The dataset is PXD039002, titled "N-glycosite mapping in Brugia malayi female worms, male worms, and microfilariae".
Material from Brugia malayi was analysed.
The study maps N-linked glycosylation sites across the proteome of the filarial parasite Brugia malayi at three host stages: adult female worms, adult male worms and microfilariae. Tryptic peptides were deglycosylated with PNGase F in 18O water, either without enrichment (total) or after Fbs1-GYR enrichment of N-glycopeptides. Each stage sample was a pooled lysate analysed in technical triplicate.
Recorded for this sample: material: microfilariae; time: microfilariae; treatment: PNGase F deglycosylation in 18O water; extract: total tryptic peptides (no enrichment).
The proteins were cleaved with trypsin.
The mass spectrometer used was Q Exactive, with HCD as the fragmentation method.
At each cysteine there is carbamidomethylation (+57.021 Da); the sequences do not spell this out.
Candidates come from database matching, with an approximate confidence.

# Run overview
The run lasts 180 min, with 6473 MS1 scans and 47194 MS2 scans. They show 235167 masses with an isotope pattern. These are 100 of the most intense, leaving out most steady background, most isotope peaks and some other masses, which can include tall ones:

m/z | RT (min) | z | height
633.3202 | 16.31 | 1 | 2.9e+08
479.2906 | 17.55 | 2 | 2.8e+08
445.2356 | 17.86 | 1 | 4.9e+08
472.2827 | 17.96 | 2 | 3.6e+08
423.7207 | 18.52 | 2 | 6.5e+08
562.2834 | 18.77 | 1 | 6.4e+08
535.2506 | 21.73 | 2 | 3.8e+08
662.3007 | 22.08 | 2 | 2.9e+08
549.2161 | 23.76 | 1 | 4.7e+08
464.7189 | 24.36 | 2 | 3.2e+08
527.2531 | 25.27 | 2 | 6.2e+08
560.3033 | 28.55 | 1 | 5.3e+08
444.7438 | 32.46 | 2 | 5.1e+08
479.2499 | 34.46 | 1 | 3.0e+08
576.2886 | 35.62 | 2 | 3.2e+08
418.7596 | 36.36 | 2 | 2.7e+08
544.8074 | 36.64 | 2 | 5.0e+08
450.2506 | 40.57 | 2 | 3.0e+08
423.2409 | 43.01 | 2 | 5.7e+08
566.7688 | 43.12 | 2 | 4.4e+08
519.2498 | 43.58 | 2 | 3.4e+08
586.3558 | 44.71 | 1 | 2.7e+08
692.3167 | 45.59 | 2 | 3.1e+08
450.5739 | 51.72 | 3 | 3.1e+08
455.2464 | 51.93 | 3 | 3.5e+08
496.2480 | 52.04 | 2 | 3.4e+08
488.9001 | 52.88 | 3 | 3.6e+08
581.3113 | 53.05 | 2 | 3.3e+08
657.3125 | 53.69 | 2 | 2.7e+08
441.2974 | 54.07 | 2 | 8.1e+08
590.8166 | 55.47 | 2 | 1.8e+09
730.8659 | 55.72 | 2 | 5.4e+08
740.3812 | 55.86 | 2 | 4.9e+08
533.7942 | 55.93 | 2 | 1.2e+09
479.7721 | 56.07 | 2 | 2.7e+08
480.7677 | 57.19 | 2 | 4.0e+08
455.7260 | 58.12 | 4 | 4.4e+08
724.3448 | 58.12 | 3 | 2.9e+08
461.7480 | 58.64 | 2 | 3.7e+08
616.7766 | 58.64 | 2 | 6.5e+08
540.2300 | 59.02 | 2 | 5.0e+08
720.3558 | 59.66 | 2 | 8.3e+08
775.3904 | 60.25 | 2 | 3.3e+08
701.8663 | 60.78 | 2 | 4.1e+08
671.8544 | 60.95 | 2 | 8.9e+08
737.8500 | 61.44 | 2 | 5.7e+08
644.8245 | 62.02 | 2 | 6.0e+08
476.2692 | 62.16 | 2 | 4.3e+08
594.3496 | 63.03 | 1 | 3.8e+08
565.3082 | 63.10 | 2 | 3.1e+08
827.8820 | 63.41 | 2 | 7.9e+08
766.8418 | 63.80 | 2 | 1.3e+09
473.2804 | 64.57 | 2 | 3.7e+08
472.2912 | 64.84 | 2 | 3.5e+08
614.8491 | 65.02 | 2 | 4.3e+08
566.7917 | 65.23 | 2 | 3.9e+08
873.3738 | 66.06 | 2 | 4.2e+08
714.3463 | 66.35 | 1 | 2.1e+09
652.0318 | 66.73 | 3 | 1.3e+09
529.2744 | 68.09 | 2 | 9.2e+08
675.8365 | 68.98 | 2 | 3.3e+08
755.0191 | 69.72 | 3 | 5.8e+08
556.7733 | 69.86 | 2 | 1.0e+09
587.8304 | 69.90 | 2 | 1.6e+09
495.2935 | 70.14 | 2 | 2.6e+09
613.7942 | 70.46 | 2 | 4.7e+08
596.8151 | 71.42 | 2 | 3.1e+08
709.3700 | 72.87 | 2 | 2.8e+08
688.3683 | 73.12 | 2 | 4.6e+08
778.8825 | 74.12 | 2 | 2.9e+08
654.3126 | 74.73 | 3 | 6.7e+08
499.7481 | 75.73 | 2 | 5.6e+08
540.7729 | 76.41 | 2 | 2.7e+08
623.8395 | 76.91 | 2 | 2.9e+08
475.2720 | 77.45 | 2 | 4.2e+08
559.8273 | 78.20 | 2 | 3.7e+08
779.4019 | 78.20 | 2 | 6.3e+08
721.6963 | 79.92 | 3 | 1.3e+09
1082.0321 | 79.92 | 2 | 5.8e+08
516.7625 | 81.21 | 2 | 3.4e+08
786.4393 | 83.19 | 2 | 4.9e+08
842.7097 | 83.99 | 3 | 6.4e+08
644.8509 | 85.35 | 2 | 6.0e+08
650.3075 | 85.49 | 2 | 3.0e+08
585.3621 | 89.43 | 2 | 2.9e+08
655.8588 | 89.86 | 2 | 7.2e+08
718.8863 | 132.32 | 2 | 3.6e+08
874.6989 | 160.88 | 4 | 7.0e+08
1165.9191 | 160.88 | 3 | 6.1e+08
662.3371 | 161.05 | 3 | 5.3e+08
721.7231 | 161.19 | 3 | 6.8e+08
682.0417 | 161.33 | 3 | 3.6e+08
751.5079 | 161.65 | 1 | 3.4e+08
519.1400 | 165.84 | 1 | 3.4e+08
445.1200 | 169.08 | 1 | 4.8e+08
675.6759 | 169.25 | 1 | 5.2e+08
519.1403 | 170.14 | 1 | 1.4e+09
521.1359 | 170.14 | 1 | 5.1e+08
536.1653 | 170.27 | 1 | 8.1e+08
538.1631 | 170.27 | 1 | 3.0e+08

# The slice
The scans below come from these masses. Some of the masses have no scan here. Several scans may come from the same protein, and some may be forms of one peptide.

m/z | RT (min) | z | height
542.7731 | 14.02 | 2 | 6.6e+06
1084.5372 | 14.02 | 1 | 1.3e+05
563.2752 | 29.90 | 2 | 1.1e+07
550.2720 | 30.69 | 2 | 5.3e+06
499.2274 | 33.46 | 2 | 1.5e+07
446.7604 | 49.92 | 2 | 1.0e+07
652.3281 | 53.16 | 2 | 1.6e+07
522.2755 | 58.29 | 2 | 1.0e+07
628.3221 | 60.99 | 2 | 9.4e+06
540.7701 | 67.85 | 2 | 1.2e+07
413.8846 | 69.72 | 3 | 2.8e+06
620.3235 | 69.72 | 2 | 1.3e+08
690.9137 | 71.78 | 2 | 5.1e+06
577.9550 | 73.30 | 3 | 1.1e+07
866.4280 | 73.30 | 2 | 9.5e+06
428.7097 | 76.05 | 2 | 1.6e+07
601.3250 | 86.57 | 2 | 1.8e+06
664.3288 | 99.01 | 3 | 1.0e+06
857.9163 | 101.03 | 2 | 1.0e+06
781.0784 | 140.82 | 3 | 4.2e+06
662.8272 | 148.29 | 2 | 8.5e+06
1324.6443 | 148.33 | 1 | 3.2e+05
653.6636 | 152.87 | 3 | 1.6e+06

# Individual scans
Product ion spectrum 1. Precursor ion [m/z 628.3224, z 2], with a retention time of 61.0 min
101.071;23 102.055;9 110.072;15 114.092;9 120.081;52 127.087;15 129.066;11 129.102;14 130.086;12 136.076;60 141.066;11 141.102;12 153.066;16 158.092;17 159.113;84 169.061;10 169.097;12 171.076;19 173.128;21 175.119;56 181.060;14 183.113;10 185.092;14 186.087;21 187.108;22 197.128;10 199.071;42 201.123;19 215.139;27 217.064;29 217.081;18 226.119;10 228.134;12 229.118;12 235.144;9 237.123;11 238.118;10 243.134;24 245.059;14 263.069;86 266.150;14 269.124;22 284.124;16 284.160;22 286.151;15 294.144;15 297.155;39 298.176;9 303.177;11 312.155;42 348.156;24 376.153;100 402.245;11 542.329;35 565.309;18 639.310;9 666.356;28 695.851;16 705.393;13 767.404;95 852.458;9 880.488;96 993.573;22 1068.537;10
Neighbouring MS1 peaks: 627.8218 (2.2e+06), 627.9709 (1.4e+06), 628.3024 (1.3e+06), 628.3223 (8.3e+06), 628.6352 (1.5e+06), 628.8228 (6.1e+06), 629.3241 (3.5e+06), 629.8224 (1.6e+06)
Ion assignments:
mz,ion
175.119,y_1 +R
303.177,y_2 +Q
402.245,y_3 +V
565.309,y_4 +Y
666.356,y_5 +T
767.404,y_6 +T
880.488,y_7 +I
993.573,y_8 +I
263.069,b_2 +M(ox)D
376.153,b_3 +I
158.092,y_1-NH3
286.151,y_2-NH3
199.071,b_2-CH4SO
245.059,b_2-H2O
312.155,b_3-CH4SO
348.156,a_3
197.128,IT-H2O internal
201.123,DI-CO internal
215.139,IT internal
228.134,VQ internal
229.118,DI internal
101.071,imm. Q
136.076,imm. Y
Assignment: M(ox)DIITTYVQR - secure

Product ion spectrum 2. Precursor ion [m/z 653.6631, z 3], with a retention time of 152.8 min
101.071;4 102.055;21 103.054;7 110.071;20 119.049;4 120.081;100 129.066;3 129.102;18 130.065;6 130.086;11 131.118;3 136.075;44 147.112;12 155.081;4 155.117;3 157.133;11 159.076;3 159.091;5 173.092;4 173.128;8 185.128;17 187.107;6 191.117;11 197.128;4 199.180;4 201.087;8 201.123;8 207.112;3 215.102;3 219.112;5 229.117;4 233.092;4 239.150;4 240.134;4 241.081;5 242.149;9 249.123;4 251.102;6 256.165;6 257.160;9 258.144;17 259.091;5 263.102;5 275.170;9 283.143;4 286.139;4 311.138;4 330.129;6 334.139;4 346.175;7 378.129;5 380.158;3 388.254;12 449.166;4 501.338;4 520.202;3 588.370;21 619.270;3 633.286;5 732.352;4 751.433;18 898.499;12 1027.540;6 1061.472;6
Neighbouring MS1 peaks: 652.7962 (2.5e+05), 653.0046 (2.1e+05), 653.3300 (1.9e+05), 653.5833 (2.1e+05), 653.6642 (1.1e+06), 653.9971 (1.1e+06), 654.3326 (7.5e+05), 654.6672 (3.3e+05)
Ion assignments:
mz,ion
147.112,y_1 +K
275.170,y_2 +Q
388.254,y_3 +I
501.338,y_4 +I
588.370,y_5 +S
751.433,y_6 +Y
898.499,y_7 +F
1027.540,y_8 +E
185.128,b_2 +IA
256.165,b_3 +A
633.286,b_6 +FDD
732.352,b_7 +V
1061.472,b_10 +AEE
129.102,y_1-H2O
130.086,y_1-NH3
257.160,y_2-H2O
258.144,y_2-NH3
157.133,a_2
173.092,AE-CO internal
173.128,SI-CO internal
187.107,DV-CO internal
191.117,AF-CO internal
201.087,AE internal
201.123,SI internal
215.102,DV internal
219.112,AF internal
233.092,YS-H2O internal
241.081,EE-H2O internal
242.149,IQ internal
251.102,YS internal
259.091,EE internal
263.102,FD internal
283.143,FY-CO internal
286.139,DVA internal
311.138,FY internal
330.129,DDV internal
334.139,AFD internal
378.129,FDD internal
449.166,AFDD internal
101.071,imm. Q
102.055,imm. E
120.081,imm. F
136.075,imm. Y
Assignment: IAAFDDVAEEFYSIIQK - secure

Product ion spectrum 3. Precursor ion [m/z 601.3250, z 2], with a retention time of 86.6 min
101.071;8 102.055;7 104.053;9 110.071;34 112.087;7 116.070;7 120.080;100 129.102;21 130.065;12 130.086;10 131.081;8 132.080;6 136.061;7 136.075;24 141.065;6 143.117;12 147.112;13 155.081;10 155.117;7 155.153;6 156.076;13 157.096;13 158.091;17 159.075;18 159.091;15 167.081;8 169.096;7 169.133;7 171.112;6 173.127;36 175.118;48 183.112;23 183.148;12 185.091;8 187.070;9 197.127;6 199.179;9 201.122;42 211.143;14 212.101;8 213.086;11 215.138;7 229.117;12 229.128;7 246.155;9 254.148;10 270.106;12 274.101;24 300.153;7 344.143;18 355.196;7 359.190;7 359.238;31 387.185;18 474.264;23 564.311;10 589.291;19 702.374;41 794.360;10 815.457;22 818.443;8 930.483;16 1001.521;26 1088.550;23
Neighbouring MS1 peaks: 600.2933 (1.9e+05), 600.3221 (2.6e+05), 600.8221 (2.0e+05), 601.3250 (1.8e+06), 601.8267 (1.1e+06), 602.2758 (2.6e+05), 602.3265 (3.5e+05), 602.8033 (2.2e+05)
Ion assignments:
mz,ion
175.118,y_1 +R
246.155,y_2 +A
359.238,y_3 +I
474.264,y_4 +D
589.291,y_5 +D
702.374,y_6 +L
815.457,y_7 +I
930.483,y_8 +D
1001.521,y_9 +A
1088.550,y_10 +S
201.122,b_2 +IS
387.185,b_4 +AD
158.091,y_1-NH3
229.128,y_2-NH3
183.112,b_2-H2O
254.148,b_3-H2O
173.127,a_2
359.190,a_4
131.081,SA-CO internal
141.065,SA-H2O internal
159.075,SA internal
187.070,AD internal
229.117,DI internal
274.101,SAD internal
300.153,ADI internal
344.143,LDD internal
112.087,imm. R-NH3
Assignment: ISADILDDIAR - secure

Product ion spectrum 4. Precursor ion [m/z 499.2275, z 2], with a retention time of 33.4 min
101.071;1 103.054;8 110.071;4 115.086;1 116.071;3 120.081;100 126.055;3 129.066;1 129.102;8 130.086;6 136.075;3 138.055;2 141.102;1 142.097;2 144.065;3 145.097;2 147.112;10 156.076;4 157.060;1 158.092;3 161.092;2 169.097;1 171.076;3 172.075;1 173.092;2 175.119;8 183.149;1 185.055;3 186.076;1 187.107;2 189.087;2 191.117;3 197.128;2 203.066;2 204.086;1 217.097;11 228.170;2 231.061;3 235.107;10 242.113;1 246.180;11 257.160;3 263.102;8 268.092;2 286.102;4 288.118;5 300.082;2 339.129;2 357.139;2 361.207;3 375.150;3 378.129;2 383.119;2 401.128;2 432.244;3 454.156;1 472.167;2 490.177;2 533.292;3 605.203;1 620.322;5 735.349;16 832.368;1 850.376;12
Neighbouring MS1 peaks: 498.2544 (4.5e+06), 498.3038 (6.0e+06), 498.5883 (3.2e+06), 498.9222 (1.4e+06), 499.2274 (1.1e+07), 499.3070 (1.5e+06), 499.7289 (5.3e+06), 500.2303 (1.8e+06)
Ion assignments:
mz,ion
147.112,y_1 +K
246.180,y_2 +V
361.207,y_3 +D
432.244,y_4 +A
533.292,y_5 +T
620.322,y_6 +S
735.349,y_7 +D
850.376,y_8 +D
263.102,b_2 +FD
378.129,b_3 +D
129.102,y_1-H2O
130.086,y_1-NH3
228.170,y_2-H2O
832.368,y_8-H2O
235.107,a_2
145.097,TA-CO internal
161.092,ST-CO internal
171.076,ST-H2O internal
173.092,TA internal
185.055,DS-H2O internal
189.087,ST internal
203.066,DS internal
231.061,DD internal
288.118,TAD internal
375.150,DSTA internal
120.081,imm. F
Assignment: FDDSTADVK - secure

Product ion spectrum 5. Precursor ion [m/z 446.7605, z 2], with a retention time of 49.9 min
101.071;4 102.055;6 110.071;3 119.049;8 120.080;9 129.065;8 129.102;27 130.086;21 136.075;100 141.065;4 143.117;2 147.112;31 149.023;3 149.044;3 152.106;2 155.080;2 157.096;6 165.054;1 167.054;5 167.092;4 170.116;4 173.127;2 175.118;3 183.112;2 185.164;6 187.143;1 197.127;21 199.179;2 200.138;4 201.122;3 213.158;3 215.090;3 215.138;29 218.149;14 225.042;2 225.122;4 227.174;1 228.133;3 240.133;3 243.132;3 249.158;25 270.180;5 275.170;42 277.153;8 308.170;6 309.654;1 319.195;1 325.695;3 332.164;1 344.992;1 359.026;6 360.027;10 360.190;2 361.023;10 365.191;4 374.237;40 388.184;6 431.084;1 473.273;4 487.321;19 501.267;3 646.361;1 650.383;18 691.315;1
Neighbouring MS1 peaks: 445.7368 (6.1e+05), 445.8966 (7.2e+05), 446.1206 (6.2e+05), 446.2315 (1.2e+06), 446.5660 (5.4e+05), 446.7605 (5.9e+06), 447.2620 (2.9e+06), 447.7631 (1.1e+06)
Ion assignments:
mz,ion
147.112,y_1 +K
218.149,y_2 +A
275.170,y_3 +G
374.237,y_4 +V
487.321,y_5 +I
650.383,y_6 +Y
325.695,y_6^2+
243.132,b_2 +EL
129.102,y_1-H2O
130.086,y_1-NH3
200.138,y_2-H2O
201.122,y_2-NH3
225.122,b_2-H2O
388.184,b_3-H2O
501.267,b_4-H2O
102.055,a_1
215.138,a_2
101.071,GA-CO internal
129.065,GA internal
157.096,VG internal
185.164,IV-CO internal
213.158,IV internal
228.133,VGA internal
249.158,LY-CO internal
270.180,IVG internal
277.153,LY internal
136.075,imm. Y
Assignment: ELYIVGAK - secure

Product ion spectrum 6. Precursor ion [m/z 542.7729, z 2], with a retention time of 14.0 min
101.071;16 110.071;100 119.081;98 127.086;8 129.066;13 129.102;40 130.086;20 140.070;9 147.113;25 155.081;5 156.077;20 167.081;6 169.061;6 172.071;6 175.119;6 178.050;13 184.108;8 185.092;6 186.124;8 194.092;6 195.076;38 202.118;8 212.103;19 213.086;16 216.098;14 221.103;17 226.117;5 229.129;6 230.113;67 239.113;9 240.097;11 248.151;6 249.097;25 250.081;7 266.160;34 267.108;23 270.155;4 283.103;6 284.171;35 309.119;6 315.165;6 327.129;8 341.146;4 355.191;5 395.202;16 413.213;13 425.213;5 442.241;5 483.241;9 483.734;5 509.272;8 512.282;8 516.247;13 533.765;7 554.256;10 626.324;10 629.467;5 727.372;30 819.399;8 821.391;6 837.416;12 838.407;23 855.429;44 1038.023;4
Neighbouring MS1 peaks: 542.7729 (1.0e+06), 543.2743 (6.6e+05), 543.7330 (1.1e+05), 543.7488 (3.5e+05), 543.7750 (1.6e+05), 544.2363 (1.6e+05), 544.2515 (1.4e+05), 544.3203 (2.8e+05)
Ion assignments:
mz,ion
147.113,y_1 +K
284.171,y_2 +H
413.213,y_3 +E
512.282,y_4 +V
626.324,y_5 +N
727.372,y_6 +T
855.429,y_7 +Q
230.113,b_2 +TQ
129.102,y_1-H2O
130.086,y_1-NH3
266.160,y_2-H2O
395.202,y_3-H2O
837.416,y_7-H2O
838.407,y_7-NH3
483.241,y_8-H2O^2+
483.734,y_8-NH3^2+
212.103,b_2-H2O
213.086,b_2-NH3
341.146,b_3-NH3
202.118,a_2
533.765,precursor-H2O^2+
216.098,TN internal
239.113,EH-CO internal
249.097,EH-H2O internal
267.108,EH internal
315.165,TNV internal
101.071,imm. Q
110.071,imm. H
Assignment: TQQTNVEHK - secure

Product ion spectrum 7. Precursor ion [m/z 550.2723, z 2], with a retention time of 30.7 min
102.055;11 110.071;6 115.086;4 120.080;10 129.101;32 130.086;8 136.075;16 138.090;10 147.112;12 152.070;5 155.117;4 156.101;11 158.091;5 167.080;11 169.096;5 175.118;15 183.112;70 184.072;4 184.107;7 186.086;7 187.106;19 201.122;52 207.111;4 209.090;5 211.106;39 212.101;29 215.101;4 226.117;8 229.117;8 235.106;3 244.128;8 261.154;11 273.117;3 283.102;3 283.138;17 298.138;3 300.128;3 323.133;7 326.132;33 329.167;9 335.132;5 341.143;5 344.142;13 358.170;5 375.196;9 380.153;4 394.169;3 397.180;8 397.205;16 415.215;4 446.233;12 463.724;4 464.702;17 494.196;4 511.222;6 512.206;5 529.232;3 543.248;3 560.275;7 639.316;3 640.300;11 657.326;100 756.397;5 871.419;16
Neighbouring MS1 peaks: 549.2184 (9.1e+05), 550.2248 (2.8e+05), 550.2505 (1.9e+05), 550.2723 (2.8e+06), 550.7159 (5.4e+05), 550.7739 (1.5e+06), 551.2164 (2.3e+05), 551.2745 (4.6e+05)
Ion assignments:
mz,ion
147.112,y_1 +K
261.154,y_2 +N
375.196,y_3 +N
446.233,y_4 +A
560.275,y_5 +N
657.326,y_6 +P
329.167,y_6^2+
756.397,y_7 +V
871.419,y_8 +D
229.117,b_2 +EV
344.142,b_3 +D
129.101,y_1-H2O
130.086,y_1-NH3
244.128,y_2-NH3
358.170,y_3-NH3
543.248,y_5-NH3
640.300,y_6-NH3
211.106,b_2-H2O
326.132,b_3-H2O
102.055,a_1
201.122,a_2
158.091,NA-CO internal
184.107,PN-CO internal
186.086,NA internal
187.106,VD-CO internal
212.101,PN internal
215.101,VD internal
283.138,PNA internal
300.128,NAN internal
397.180,PNAN internal
511.222,PNANN internal
Assignment: EVDVPNANNK - secure

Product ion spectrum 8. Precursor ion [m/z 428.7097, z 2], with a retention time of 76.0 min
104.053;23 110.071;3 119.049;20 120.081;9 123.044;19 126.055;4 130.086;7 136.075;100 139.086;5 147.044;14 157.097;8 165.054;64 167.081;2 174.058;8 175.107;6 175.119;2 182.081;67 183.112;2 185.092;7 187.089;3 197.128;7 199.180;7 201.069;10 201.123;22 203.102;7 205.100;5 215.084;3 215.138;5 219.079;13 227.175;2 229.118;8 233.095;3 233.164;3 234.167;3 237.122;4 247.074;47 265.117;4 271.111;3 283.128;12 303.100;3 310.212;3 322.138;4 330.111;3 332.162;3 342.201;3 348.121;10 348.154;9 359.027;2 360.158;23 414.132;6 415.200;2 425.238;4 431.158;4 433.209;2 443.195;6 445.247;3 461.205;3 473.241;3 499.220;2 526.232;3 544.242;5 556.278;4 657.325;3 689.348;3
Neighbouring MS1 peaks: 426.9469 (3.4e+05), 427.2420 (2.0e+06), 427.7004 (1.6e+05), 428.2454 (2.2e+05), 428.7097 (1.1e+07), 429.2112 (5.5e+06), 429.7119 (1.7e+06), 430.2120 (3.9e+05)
Ion assignments:
mz,ion
182.081,y_1 +Y
283.128,y_2 +T
247.074,b_2 +MD
360.158,b_3 +I
473.241,b_4 +I
265.117,y_2-H2O
556.278,b_5-H2O
657.325,b_6-H2O
219.079,a_2
332.162,a_3
445.247,a_4
175.107,TT-CO internal
185.092,TT-H2O internal
197.128,IT-H2O internal
199.180,II-CO internal
201.123,DI-CO internal
203.102,TT internal
215.138,IT internal
227.175,II internal
229.118,DI internal
342.201,DII internal
104.053,imm. M
136.075,imm. Y
Assignment: MDIITTY - uncertain / MDLLTTY - uncertain

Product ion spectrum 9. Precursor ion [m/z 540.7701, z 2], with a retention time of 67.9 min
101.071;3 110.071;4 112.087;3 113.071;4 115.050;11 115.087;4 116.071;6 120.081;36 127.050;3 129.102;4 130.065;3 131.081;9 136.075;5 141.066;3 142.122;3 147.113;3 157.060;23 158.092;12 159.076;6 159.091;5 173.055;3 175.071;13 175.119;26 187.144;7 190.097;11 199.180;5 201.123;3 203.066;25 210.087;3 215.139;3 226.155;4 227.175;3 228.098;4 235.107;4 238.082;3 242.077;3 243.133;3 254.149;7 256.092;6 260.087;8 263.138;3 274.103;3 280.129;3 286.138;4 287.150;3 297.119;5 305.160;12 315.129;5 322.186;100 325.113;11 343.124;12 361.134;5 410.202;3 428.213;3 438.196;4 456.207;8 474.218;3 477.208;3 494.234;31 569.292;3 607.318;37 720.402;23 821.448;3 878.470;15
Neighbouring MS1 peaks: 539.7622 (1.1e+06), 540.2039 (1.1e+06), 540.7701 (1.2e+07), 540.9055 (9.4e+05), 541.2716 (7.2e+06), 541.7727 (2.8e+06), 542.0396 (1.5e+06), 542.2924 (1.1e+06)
Ion assignments:
mz,ion
175.119,y_1 +R
322.186,y_2 +F
494.234,y_4 +GD
607.318,y_5 +L
720.402,y_6 +L
821.448,y_7 +T
878.470,y_8 +G
203.066,b_2 +SD
260.087,b_3 +G
361.134,b_4 +T
474.218,b_5 +L
158.092,y_1-NH3
305.160,y_2-NH3
477.208,y_4-NH3
242.077,b_3-H2O
343.124,b_4-H2O
456.207,b_5-H2O
569.292,b_6-H2O
175.071,a_2
131.081,GT-CO internal
141.066,GT-H2O internal
159.076,GT internal
173.055,DG internal
187.144,TL-CO internal
199.180,LL-CO internal
215.139,TL internal
227.175,LL internal
256.092,DGT-H2O internal
274.103,DGT internal
286.138,LGD internal
112.087,imm. R-NH3
120.081,imm. F
Assignment: SDGTLLGDFR - secure

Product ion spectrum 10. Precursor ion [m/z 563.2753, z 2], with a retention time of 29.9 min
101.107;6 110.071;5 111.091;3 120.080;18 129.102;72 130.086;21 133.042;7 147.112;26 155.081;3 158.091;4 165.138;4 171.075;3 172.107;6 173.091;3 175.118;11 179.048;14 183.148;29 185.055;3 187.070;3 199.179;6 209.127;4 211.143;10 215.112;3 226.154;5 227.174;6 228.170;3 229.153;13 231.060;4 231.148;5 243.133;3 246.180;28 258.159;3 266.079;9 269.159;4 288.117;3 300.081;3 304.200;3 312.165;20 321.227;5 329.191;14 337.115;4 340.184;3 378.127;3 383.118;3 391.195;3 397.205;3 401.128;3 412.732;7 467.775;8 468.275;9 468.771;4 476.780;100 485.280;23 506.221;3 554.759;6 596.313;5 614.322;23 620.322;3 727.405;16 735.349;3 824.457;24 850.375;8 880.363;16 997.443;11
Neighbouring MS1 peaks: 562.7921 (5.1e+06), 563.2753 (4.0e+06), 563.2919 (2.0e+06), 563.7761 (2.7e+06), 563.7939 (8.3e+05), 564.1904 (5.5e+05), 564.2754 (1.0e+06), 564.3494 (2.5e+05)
Relative to scan 4, the neutral mass is about 128.10 Da heavier. The peaks in common include that scan's y_1, y_2, y_6, y_7 and y_8. Moved by the same mass: scan 4's b_2 to 391.195 (b_3 here), b_3 to 506.221 (b_4 here).
Ion assignments:
mz,ion
147.112,y_1 +K
246.180,y_2 +V
620.322,y_6
735.349,y_7 +D
850.375,y_8 +D
997.443,y_9 +F
391.195,b_3 +KFD
506.221,b_4 +D
880.363,b_8
129.102,y_1-H2O
130.086,y_1-NH3
228.170,y_2-H2O
229.153,y_2-NH3
258.159,b_2-H2O
101.107,a_1
554.759,precursor-NH3^2+
288.117,TAD internal
378.127,FDD internal
120.080,imm. F
Assignment: KFDDSTADVK - secure

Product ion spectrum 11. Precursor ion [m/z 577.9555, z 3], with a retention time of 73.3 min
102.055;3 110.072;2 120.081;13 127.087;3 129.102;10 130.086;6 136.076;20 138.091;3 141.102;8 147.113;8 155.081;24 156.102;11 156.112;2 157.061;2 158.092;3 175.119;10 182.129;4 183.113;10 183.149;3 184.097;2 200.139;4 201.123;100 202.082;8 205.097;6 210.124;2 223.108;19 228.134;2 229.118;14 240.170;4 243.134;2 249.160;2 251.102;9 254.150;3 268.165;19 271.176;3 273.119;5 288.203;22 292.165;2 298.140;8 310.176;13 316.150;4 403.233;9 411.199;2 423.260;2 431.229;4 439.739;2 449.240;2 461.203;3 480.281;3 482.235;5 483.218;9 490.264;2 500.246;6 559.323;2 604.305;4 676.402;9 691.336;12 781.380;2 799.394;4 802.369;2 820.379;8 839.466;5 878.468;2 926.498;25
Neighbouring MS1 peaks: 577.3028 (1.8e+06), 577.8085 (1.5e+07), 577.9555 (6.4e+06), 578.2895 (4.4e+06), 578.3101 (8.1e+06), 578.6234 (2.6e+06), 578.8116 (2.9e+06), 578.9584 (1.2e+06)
Ion assignments:
mz,ion
175.119,y_1 +R
288.203,y_2 +I
403.233,y_3 +D
490.264,y_4 +S
604.305,y_5 +N
691.336,y_6 +S
820.379,y_7 +E
228.134,b_2 +QV
500.246,b_5 +SNA
799.394,b_8 +IAD
158.092,y_1-NH3
271.176,y_2-NH3
802.369,y_7-H2O
210.124,b_2-H2O
298.140,b_3-NH3
411.199,b_4-H2O
482.235,b_5-H2O
483.218,b_5-NH3
781.380,b_8-H2O
200.139,a_2
273.119,SNA internal
316.150,SDI internal
102.055,imm. E
Assignment: QVSNAIADLESNSDIR - secure

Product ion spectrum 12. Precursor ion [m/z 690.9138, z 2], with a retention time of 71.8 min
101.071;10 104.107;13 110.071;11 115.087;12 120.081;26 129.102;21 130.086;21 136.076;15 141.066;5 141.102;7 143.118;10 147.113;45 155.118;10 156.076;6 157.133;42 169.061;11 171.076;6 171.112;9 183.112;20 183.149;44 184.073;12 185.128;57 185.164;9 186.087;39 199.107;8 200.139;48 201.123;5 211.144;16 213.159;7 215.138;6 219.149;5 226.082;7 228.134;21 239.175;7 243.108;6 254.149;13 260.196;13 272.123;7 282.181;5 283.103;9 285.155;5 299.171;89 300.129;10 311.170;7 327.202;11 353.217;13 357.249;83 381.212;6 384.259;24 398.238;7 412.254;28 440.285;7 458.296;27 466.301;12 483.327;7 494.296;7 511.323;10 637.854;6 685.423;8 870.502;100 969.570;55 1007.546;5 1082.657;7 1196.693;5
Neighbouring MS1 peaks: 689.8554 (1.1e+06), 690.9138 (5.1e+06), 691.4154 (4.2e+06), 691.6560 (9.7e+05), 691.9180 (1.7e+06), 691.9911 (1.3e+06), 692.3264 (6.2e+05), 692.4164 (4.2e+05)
Ion assignments:
mz,ion
147.113,y_1 +K
260.196,y_2 +I
357.249,y_3 +P
458.296,y_4 +T
685.423,y_6 +NL
870.502,y_8 +GQ
969.570,y_9 +V
1082.657,y_10 +L
1196.693,y_11 +N
185.128,b_2 +LA
299.171,b_3 +N
412.254,b_4 +L
511.323,b_5 +V
129.102,y_1-H2O
130.086,y_1-NH3
440.285,y_4-H2O
398.238,y_7-H2O^2+
494.296,b_5-NH3
1007.546,b_10-NH3
157.133,a_2
384.259,a_4
483.327,a_5
171.112,TP-CO internal
183.149,PI-CO internal
185.164,LV-CO internal
186.087,AN internal
199.107,TP internal
200.139,NL-CO internal
211.144,PI internal
213.159,LV internal
215.138,LT internal
228.134,NL internal
243.108,QN internal
285.155,VGQ internal
300.129,GQN internal
327.202,NLV internal
101.071,imm. Q
Assignment: LANLVGQNLTPIK - secure

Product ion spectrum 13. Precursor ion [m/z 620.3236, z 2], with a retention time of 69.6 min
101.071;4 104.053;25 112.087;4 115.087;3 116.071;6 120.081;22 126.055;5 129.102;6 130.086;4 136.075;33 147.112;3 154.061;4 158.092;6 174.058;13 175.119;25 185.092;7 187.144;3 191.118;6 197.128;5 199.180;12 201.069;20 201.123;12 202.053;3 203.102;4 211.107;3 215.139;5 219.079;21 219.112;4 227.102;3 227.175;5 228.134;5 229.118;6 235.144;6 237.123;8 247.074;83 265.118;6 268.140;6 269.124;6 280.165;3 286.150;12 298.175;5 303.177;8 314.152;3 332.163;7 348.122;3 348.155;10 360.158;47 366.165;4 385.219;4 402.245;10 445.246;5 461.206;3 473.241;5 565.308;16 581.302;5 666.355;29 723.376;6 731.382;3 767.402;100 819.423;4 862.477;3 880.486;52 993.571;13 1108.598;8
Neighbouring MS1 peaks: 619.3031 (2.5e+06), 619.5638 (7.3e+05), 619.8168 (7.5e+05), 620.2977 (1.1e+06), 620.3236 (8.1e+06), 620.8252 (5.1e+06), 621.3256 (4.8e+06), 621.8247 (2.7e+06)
Against scan 1, the neutral mass is about 16.00 Da lighter. Recurring here: scan 1's y_1, y_2, y_3, y_4, y_5, y_6, y_7 and y_8. Moved by the same mass: that scan's b_2 to 247.074, b_3 to 360.158.
Ion assignments:
mz,ion
175.119,y_1 +R
303.177,y_2 +Q
402.245,y_3 +V
565.308,y_4 +Y
666.355,y_5 +T
767.402,y_6 +T
880.486,y_7 +I
993.571,y_8 +I
1108.598,y_9 +D
247.074,b_2 +MD
360.158,b_3 +I
473.241,b_4 +I
158.092,y_1-NH3
286.150,y_2-NH3
385.219,y_3-NH3
862.477,y_7-H2O
219.079,a_2
332.163,a_3
445.246,a_4
185.092,TT-H2O internal
187.144,IT-CO internal
197.128,IT-H2O internal
199.180,II-CO internal
201.123,DI-CO internal
203.102,TT internal
215.139,IT internal
227.175,II internal
228.134,VQ internal
229.118,DI internal
237.123,TY-CO internal
265.118,TY internal
348.155,TTY-H2O internal
366.165,TTY internal
101.071,imm. Q
104.053,imm. M
112.087,imm. R-NH3
136.075,imm. Y
Assignment: MDIITTYVQR - secure

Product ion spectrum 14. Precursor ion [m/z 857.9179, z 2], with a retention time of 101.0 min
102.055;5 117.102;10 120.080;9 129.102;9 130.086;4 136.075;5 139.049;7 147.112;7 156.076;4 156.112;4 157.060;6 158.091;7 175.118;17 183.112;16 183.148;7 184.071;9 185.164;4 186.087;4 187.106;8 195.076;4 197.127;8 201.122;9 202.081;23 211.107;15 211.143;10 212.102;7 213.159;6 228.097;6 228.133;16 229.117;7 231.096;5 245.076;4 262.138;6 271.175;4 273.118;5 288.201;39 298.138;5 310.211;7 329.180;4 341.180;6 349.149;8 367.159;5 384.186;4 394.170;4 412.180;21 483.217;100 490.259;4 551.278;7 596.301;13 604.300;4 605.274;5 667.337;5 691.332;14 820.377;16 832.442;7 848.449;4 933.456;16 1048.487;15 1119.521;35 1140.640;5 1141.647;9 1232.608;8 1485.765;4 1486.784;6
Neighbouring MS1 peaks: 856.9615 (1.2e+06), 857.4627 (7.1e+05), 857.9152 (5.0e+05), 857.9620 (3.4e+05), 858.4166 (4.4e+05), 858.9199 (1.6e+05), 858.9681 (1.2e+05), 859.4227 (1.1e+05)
Against scan 11, the neutral mass is about 17.02 Da lighter. Shared peaks include that scan's y_1, y_2, y_4, y_5, y_6 and y_7. Shifted by that mass: that scan's b_2 to 211.107, b_5 to 483.217.
Ion assignments:
mz,ion
175.118,y_1 +R
288.201,y_2 +I
490.259,y_4 +SD
604.300,y_5 +N
691.332,y_6 +S
820.377,y_7 +E
933.456,y_8 +L
1048.487,y_9 +D
1119.521,y_10 +A
1232.608,y_11 +I
211.107,b_2 +(pyro)-QV
298.138,b_3 +S
412.180,b_4 +N
483.217,b_5 +A
596.301,b_6 +I
667.337,b_7 +A
158.091,y_1-NH3
271.175,y_2-NH3
394.170,b_4-H2O
183.112,a_2
384.186,a_4
184.071,SN-H2O internal
186.087,NA internal
187.106,VS internal
201.122,DL-CO internal
202.081,SN internal
229.117,DL internal
273.118,SNA internal
102.055,imm. E
Assignment: (pyro)-QVSNAIADLESNSDIR - secure

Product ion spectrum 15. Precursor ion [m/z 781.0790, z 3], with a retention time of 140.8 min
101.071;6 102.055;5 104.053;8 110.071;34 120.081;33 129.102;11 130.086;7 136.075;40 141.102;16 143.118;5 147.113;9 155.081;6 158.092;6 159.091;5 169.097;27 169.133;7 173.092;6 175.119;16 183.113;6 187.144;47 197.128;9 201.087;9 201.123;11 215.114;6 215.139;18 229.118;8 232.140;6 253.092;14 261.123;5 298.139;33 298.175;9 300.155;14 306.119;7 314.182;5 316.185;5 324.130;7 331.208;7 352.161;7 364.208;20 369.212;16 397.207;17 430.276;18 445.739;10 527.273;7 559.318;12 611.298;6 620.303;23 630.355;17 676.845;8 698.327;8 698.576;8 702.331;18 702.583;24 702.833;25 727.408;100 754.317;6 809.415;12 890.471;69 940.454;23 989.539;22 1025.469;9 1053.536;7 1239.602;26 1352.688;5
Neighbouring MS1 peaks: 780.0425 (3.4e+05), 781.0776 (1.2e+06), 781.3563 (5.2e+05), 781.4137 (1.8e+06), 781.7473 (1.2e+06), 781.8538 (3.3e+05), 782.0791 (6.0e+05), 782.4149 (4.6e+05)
Ion assignments:
mz,ion
175.119,y_1 +R
232.140,y_2 +G
331.208,y_3 +V
430.276,y_4 +V
559.318,y_5 +E
630.355,y_6 +A
727.408,y_7 +P
364.208,y_7^2+
890.471,y_8 +Y
445.739,y_8^2+
989.539,y_9 +V
215.139,b_2 +TL
316.185,b_3 +T
809.415,b_8
940.454,b_9 +M
1053.536,b_10 +L
527.273,b_10^2+
1239.602,b_12 +AD
620.303,b_12^2+
1352.688,b_13 +L
676.845,b_13^2+
158.092,y_1-NH3
215.114,y_2-NH3
314.182,y_3-NH3
197.128,b_2-H2O
298.175,b_3-H2O
369.212,b_4-H2O
611.298,b_12-H2O^2+
187.144,a_2
141.102,PA-CO internal
155.081,TA-H2O internal
169.097,PA internal
173.092,TA internal
201.087,AE internal
201.123,DL-CO internal
229.118,DL internal
253.092,HD internal
261.123,YP internal
298.139,PAE internal
300.155,LAD internal
324.130,HDA internal
352.161,VHD internal
397.207,PAEV internal
102.055,imm. E
104.053,imm. M
110.071,imm. H
136.075,imm. Y
Assignment: TLTAVHDAMLADLVYPAEVVGR - secure

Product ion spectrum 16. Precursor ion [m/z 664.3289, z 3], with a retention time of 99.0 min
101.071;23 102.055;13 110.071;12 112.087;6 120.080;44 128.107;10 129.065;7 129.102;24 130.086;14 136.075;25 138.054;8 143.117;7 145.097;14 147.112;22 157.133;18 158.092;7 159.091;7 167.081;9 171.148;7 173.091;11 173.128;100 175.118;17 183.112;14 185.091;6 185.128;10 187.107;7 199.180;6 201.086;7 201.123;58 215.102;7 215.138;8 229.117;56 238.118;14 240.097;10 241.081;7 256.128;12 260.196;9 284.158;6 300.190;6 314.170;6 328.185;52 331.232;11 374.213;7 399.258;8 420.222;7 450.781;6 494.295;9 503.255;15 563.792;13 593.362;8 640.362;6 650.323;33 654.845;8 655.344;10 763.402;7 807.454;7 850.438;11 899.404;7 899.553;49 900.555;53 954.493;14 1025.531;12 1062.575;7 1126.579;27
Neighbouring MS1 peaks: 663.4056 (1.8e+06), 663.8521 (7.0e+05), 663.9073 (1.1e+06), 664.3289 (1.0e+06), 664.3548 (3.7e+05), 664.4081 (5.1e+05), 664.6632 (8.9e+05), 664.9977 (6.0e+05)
Ion assignments:
mz,ion
175.118,y_1 +R
374.213,y_3 +QA
503.255,y_4 +E
650.323,y_5 +F
763.402,y_6 +L
850.438,y_7 +S
185.128,b_2 +AI
899.404,b_8
158.092,y_1-NH3
157.133,a_2
101.071,imm. Q
102.055,imm. E
112.087,imm. R-NH3
120.080,imm. F
Assignment: AIAEQQEELESLFEQAR - secure
Probable co-eluting peptide: TVTAM(ox)DVVYALK (2+, m/z 663.85): y_1 147.112, b_2 201.123, y_2 260.196, y_3 331.232, y_4 494.295, y_5 593.362, y_7 807.454, y_8 954.493, y_9 1025.531, y_10 1126.579

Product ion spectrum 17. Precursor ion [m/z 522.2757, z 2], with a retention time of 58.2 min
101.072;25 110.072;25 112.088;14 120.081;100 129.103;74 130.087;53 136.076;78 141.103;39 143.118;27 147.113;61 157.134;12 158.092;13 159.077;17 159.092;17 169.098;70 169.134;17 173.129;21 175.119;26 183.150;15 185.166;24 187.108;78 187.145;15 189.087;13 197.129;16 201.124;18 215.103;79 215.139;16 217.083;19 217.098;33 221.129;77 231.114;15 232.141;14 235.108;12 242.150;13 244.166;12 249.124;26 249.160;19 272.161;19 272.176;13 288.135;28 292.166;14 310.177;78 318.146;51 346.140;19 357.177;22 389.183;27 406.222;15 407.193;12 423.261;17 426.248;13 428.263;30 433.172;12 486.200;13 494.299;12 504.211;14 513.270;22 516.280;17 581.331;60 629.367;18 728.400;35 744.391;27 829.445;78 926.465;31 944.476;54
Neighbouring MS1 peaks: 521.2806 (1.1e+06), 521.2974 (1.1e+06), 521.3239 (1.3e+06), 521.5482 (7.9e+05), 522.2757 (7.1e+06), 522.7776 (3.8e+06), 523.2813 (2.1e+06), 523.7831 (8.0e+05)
Ion assignments:
mz,ion
147.113,y_1 +K
310.177,y_2 +Y
423.261,y_3 +I
494.299,y_4 +A
581.331,y_5 +S
728.400,y_6 +F
829.445,y_7 +T
944.476,y_8 +D
215.103,b_2 +VD
129.103,y_1-H2O
130.087,y_1-NH3
292.166,y_2-H2O
406.222,y_7-H2O^2+
926.465,y_8-H2O
187.108,a_2
513.270,precursor-H2O^2+
159.077,SA internal
189.087,DT-CO internal
217.083,DT internal
217.098,FS-H2O internal
221.129,TF-CO internal
231.114,TF-H2O internal
235.108,FS internal
249.124,TF internal
272.161,SAI internal
407.193,TFSA internal
120.081,imm. F
136.076,imm. Y
Assignment: VDTFSAIYK - secure

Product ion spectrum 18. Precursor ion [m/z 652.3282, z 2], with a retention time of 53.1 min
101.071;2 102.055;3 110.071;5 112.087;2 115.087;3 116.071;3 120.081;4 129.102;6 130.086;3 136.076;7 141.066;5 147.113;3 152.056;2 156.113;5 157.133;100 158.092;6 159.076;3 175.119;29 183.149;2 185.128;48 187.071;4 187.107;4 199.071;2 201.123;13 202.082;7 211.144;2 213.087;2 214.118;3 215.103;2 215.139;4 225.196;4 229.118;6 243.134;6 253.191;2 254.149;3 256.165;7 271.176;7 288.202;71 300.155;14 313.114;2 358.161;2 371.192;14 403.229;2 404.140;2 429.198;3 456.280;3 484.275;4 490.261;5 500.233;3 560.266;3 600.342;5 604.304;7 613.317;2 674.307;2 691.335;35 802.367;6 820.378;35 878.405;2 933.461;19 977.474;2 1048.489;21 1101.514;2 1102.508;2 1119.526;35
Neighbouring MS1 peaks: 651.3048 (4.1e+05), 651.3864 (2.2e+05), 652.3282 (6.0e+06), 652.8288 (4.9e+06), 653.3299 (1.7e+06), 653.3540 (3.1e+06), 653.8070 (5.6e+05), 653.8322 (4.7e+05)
Against scan 11, this peptide measures about 428.20 Da lighter. Recurring here: scan 11's y_1, y_2, y_3, y_4, y_5, y_6 and y_7. Moved by the same mass: scan 11's b_8 to 371.192 (b_4 here).
Ion assignments:
mz,ion
175.119,y_1 +R
288.202,y_2 +I
403.229,y_3 +D
490.261,y_4 +S
604.304,y_5 +N
691.335,y_6 +S
820.378,y_7 +E
933.461,y_8 +L
1048.489,y_9 +D
1119.526,y_10 +A
560.266,y_10^2+
185.128,b_2 +AI
256.165,b_3 +A
371.192,b_4 +D
484.275,b_5 +L
613.317,b_6 +E
158.092,y_1-NH3
271.176,y_2-NH3
674.307,y_6-NH3
802.367,y_7-H2O
1101.514,y_10-H2O
1102.508,y_10-NH3
157.133,a_2
456.280,a_5
159.076,AD-CO internal
187.071,AD internal
201.123,DL-CO internal
202.082,SN internal
215.139,LE-CO internal
229.118,DL internal
243.134,LE internal
300.155,IAD internal
358.161,DLE internal
404.140,SNSD internal
429.198,ADLE internal
102.055,imm. E
112.087,imm. R-NH3
Assignment: AIADLESNSDIR - secure

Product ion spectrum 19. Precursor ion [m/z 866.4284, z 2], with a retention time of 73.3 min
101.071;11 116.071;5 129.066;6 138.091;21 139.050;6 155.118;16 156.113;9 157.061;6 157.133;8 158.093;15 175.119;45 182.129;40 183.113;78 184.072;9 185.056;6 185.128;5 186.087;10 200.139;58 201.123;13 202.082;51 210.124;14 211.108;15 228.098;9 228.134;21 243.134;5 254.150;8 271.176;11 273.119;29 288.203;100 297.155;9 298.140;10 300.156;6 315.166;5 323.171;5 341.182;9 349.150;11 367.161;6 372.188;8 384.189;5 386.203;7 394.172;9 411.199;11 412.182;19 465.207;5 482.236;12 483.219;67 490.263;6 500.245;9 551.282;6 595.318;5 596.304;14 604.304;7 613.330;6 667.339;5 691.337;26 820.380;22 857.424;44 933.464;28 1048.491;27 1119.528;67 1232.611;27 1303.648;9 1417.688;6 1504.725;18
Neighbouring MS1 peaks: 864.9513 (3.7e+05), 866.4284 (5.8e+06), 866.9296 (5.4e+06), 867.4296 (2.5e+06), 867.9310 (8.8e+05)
Same neutral mass as scan 11, at another charge and at about the same time. The peaks in common include that scan's b_2, b_5, y_1, y_2, y_4, y_5, y_6 and y_7.
Ion assignments:
mz,ion
175.119,y_1 +R
288.203,y_2 +I
490.263,y_4 +SD
604.304,y_5 +N
691.337,y_6 +S
820.380,y_7 +E
933.464,y_8 +L
1048.491,y_9 +D
1119.528,y_10 +A
1232.611,y_11 +I
1303.648,y_12 +A
1417.688,y_13 +N
1504.725,y_14 +S
228.134,b_2 +QV
315.166,b_3 +S
500.245,b_5 +NA
613.330,b_6 +I
158.093,y_1-NH3
271.176,y_2-NH3
386.203,y_3-NH3
210.124,b_2-H2O
211.108,b_2-NH3
297.155,b_3-H2O
298.140,b_3-NH3
411.199,b_4-H2O
412.182,b_4-NH3
482.236,b_5-H2O
483.219,b_5-NH3
595.318,b_6-H2O
596.304,b_6-NH3
667.339,b_7-NH3
101.071,a_1
200.139,a_2
857.424,precursor-H2O^2+
157.133,AI-CO internal
184.072,SN-H2O internal
185.128,AI internal
186.087,NA internal
202.082,SN internal
243.134,LE internal
273.119,SNA internal
300.156,IAD internal
372.188,VSNA internal
Assignment: QVSNAIADLESNSDIR - secure

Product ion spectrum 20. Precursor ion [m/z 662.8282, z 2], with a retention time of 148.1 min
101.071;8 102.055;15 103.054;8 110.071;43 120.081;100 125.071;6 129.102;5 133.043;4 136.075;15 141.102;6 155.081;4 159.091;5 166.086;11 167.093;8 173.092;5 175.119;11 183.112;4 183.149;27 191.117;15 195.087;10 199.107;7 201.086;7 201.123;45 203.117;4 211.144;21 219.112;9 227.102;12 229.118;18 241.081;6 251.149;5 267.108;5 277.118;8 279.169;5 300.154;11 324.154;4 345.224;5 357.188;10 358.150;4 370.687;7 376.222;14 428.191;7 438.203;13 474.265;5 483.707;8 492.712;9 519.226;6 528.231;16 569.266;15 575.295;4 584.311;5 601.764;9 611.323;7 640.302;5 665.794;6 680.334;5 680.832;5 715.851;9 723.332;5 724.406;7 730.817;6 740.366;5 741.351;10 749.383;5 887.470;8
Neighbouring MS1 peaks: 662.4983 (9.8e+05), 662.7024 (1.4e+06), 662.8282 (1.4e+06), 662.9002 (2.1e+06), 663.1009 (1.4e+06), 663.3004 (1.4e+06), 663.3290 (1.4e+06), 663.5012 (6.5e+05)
Ion assignments:
mz,ion
166.086,y_1 +F
279.169,y_2 +L
376.222,y_3 +P
749.383,y_6 +FPE
229.118,b_2 +DI
300.154,b_3 +A
723.332,b_6 +FEF
584.311,y_5-H2O
201.123,a_2
324.154,PEP internal
102.055,imm. E
120.081,imm. F
Assignment: DIAFEFPEPLF - secure

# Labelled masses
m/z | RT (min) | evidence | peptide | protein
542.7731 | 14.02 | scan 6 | TQQTNVEHK | bma-rps-7
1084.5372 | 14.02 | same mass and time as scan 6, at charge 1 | TQQTNVEHK | bma-rps-7
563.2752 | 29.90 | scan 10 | KFDDSTADVK | Bm12868 (A0A0K0IW34)
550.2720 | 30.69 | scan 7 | EVDVPNANNK | bma-rps-7
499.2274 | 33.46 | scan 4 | FDDSTADVK | Bm12868 (A0A0K0IW34)
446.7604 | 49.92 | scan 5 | ELYIVGAK | bma-rps-7
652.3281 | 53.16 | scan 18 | AIADLESNSDIR | bma-rps-7
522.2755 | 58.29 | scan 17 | VDTFSAIYK | bma-rps-7
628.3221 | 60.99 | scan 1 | M(ox)DIITTYVQR | Bm12868 (A0A0K0IW34)
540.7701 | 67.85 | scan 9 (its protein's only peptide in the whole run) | SDGTLLGDFR | Bm5876 (A0A0K0JKQ9) (rests on one peptide)
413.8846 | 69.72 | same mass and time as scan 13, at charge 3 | MDIITTYVQR | Bm12868 (A0A0K0IW34)
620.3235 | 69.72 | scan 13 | MDIITTYVQR | Bm12868 (A0A0K0IW34)
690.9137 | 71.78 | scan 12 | LANLVGQNLTPIK | Bma-sdz-24
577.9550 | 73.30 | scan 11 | QVSNAIADLESNSDIR | bma-rps-7
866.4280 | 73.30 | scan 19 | QVSNAIADLESNSDIR | bma-rps-7
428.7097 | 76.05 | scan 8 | MDIITTY (I or L uncertain) | Bm12868 (A0A0K0IW34)
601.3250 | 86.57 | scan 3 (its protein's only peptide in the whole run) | ISADILDDIAR | BMA-HUM-4 (A0A8L7T609) (rests on one peptide)
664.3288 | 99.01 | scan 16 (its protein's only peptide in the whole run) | AIAEQQEELESLFEQAR | bma-athp-2 (rests on one peptide)
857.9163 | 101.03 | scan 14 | (pyro)-QVSNAIADLESNSDIR | bma-rps-7
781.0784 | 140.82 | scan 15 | TLTAVHDAMLADLVYPAEVVGR | bma-rps-7
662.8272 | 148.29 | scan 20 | DIAFEFPEPLF | bma-rps-7
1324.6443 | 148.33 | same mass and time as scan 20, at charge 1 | DIAFEFPEPLF | bma-rps-7
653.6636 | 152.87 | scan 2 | IAAFDDVAEEFYSIIQK | Bma-sdz-24

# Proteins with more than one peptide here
- Scans 1, 4, 8, 10 and 13: 4 peptides of Bm12868 (Bm12868, A0A0K0IW34). These scans cover residues 72-81 and 177-186 of its 188 residues.
- Scans 2 and 12: 2 peptides of Replication protein A subunit (Bma-sdz-24, A0A0I9N989). These scans cover residues 169-181 and 229-245 of its 613 residues.
- Scans 5, 6, 7, 11, 14, 15, 17, 18, 19 and 20: 8 peptides of 40S ribosomal protein S7 (bma-rps-7, A0A0J9Y8F8). These scans cover residues 22-37, 42-59, 124-145, 164-181 and 187-197 of its 197 residues.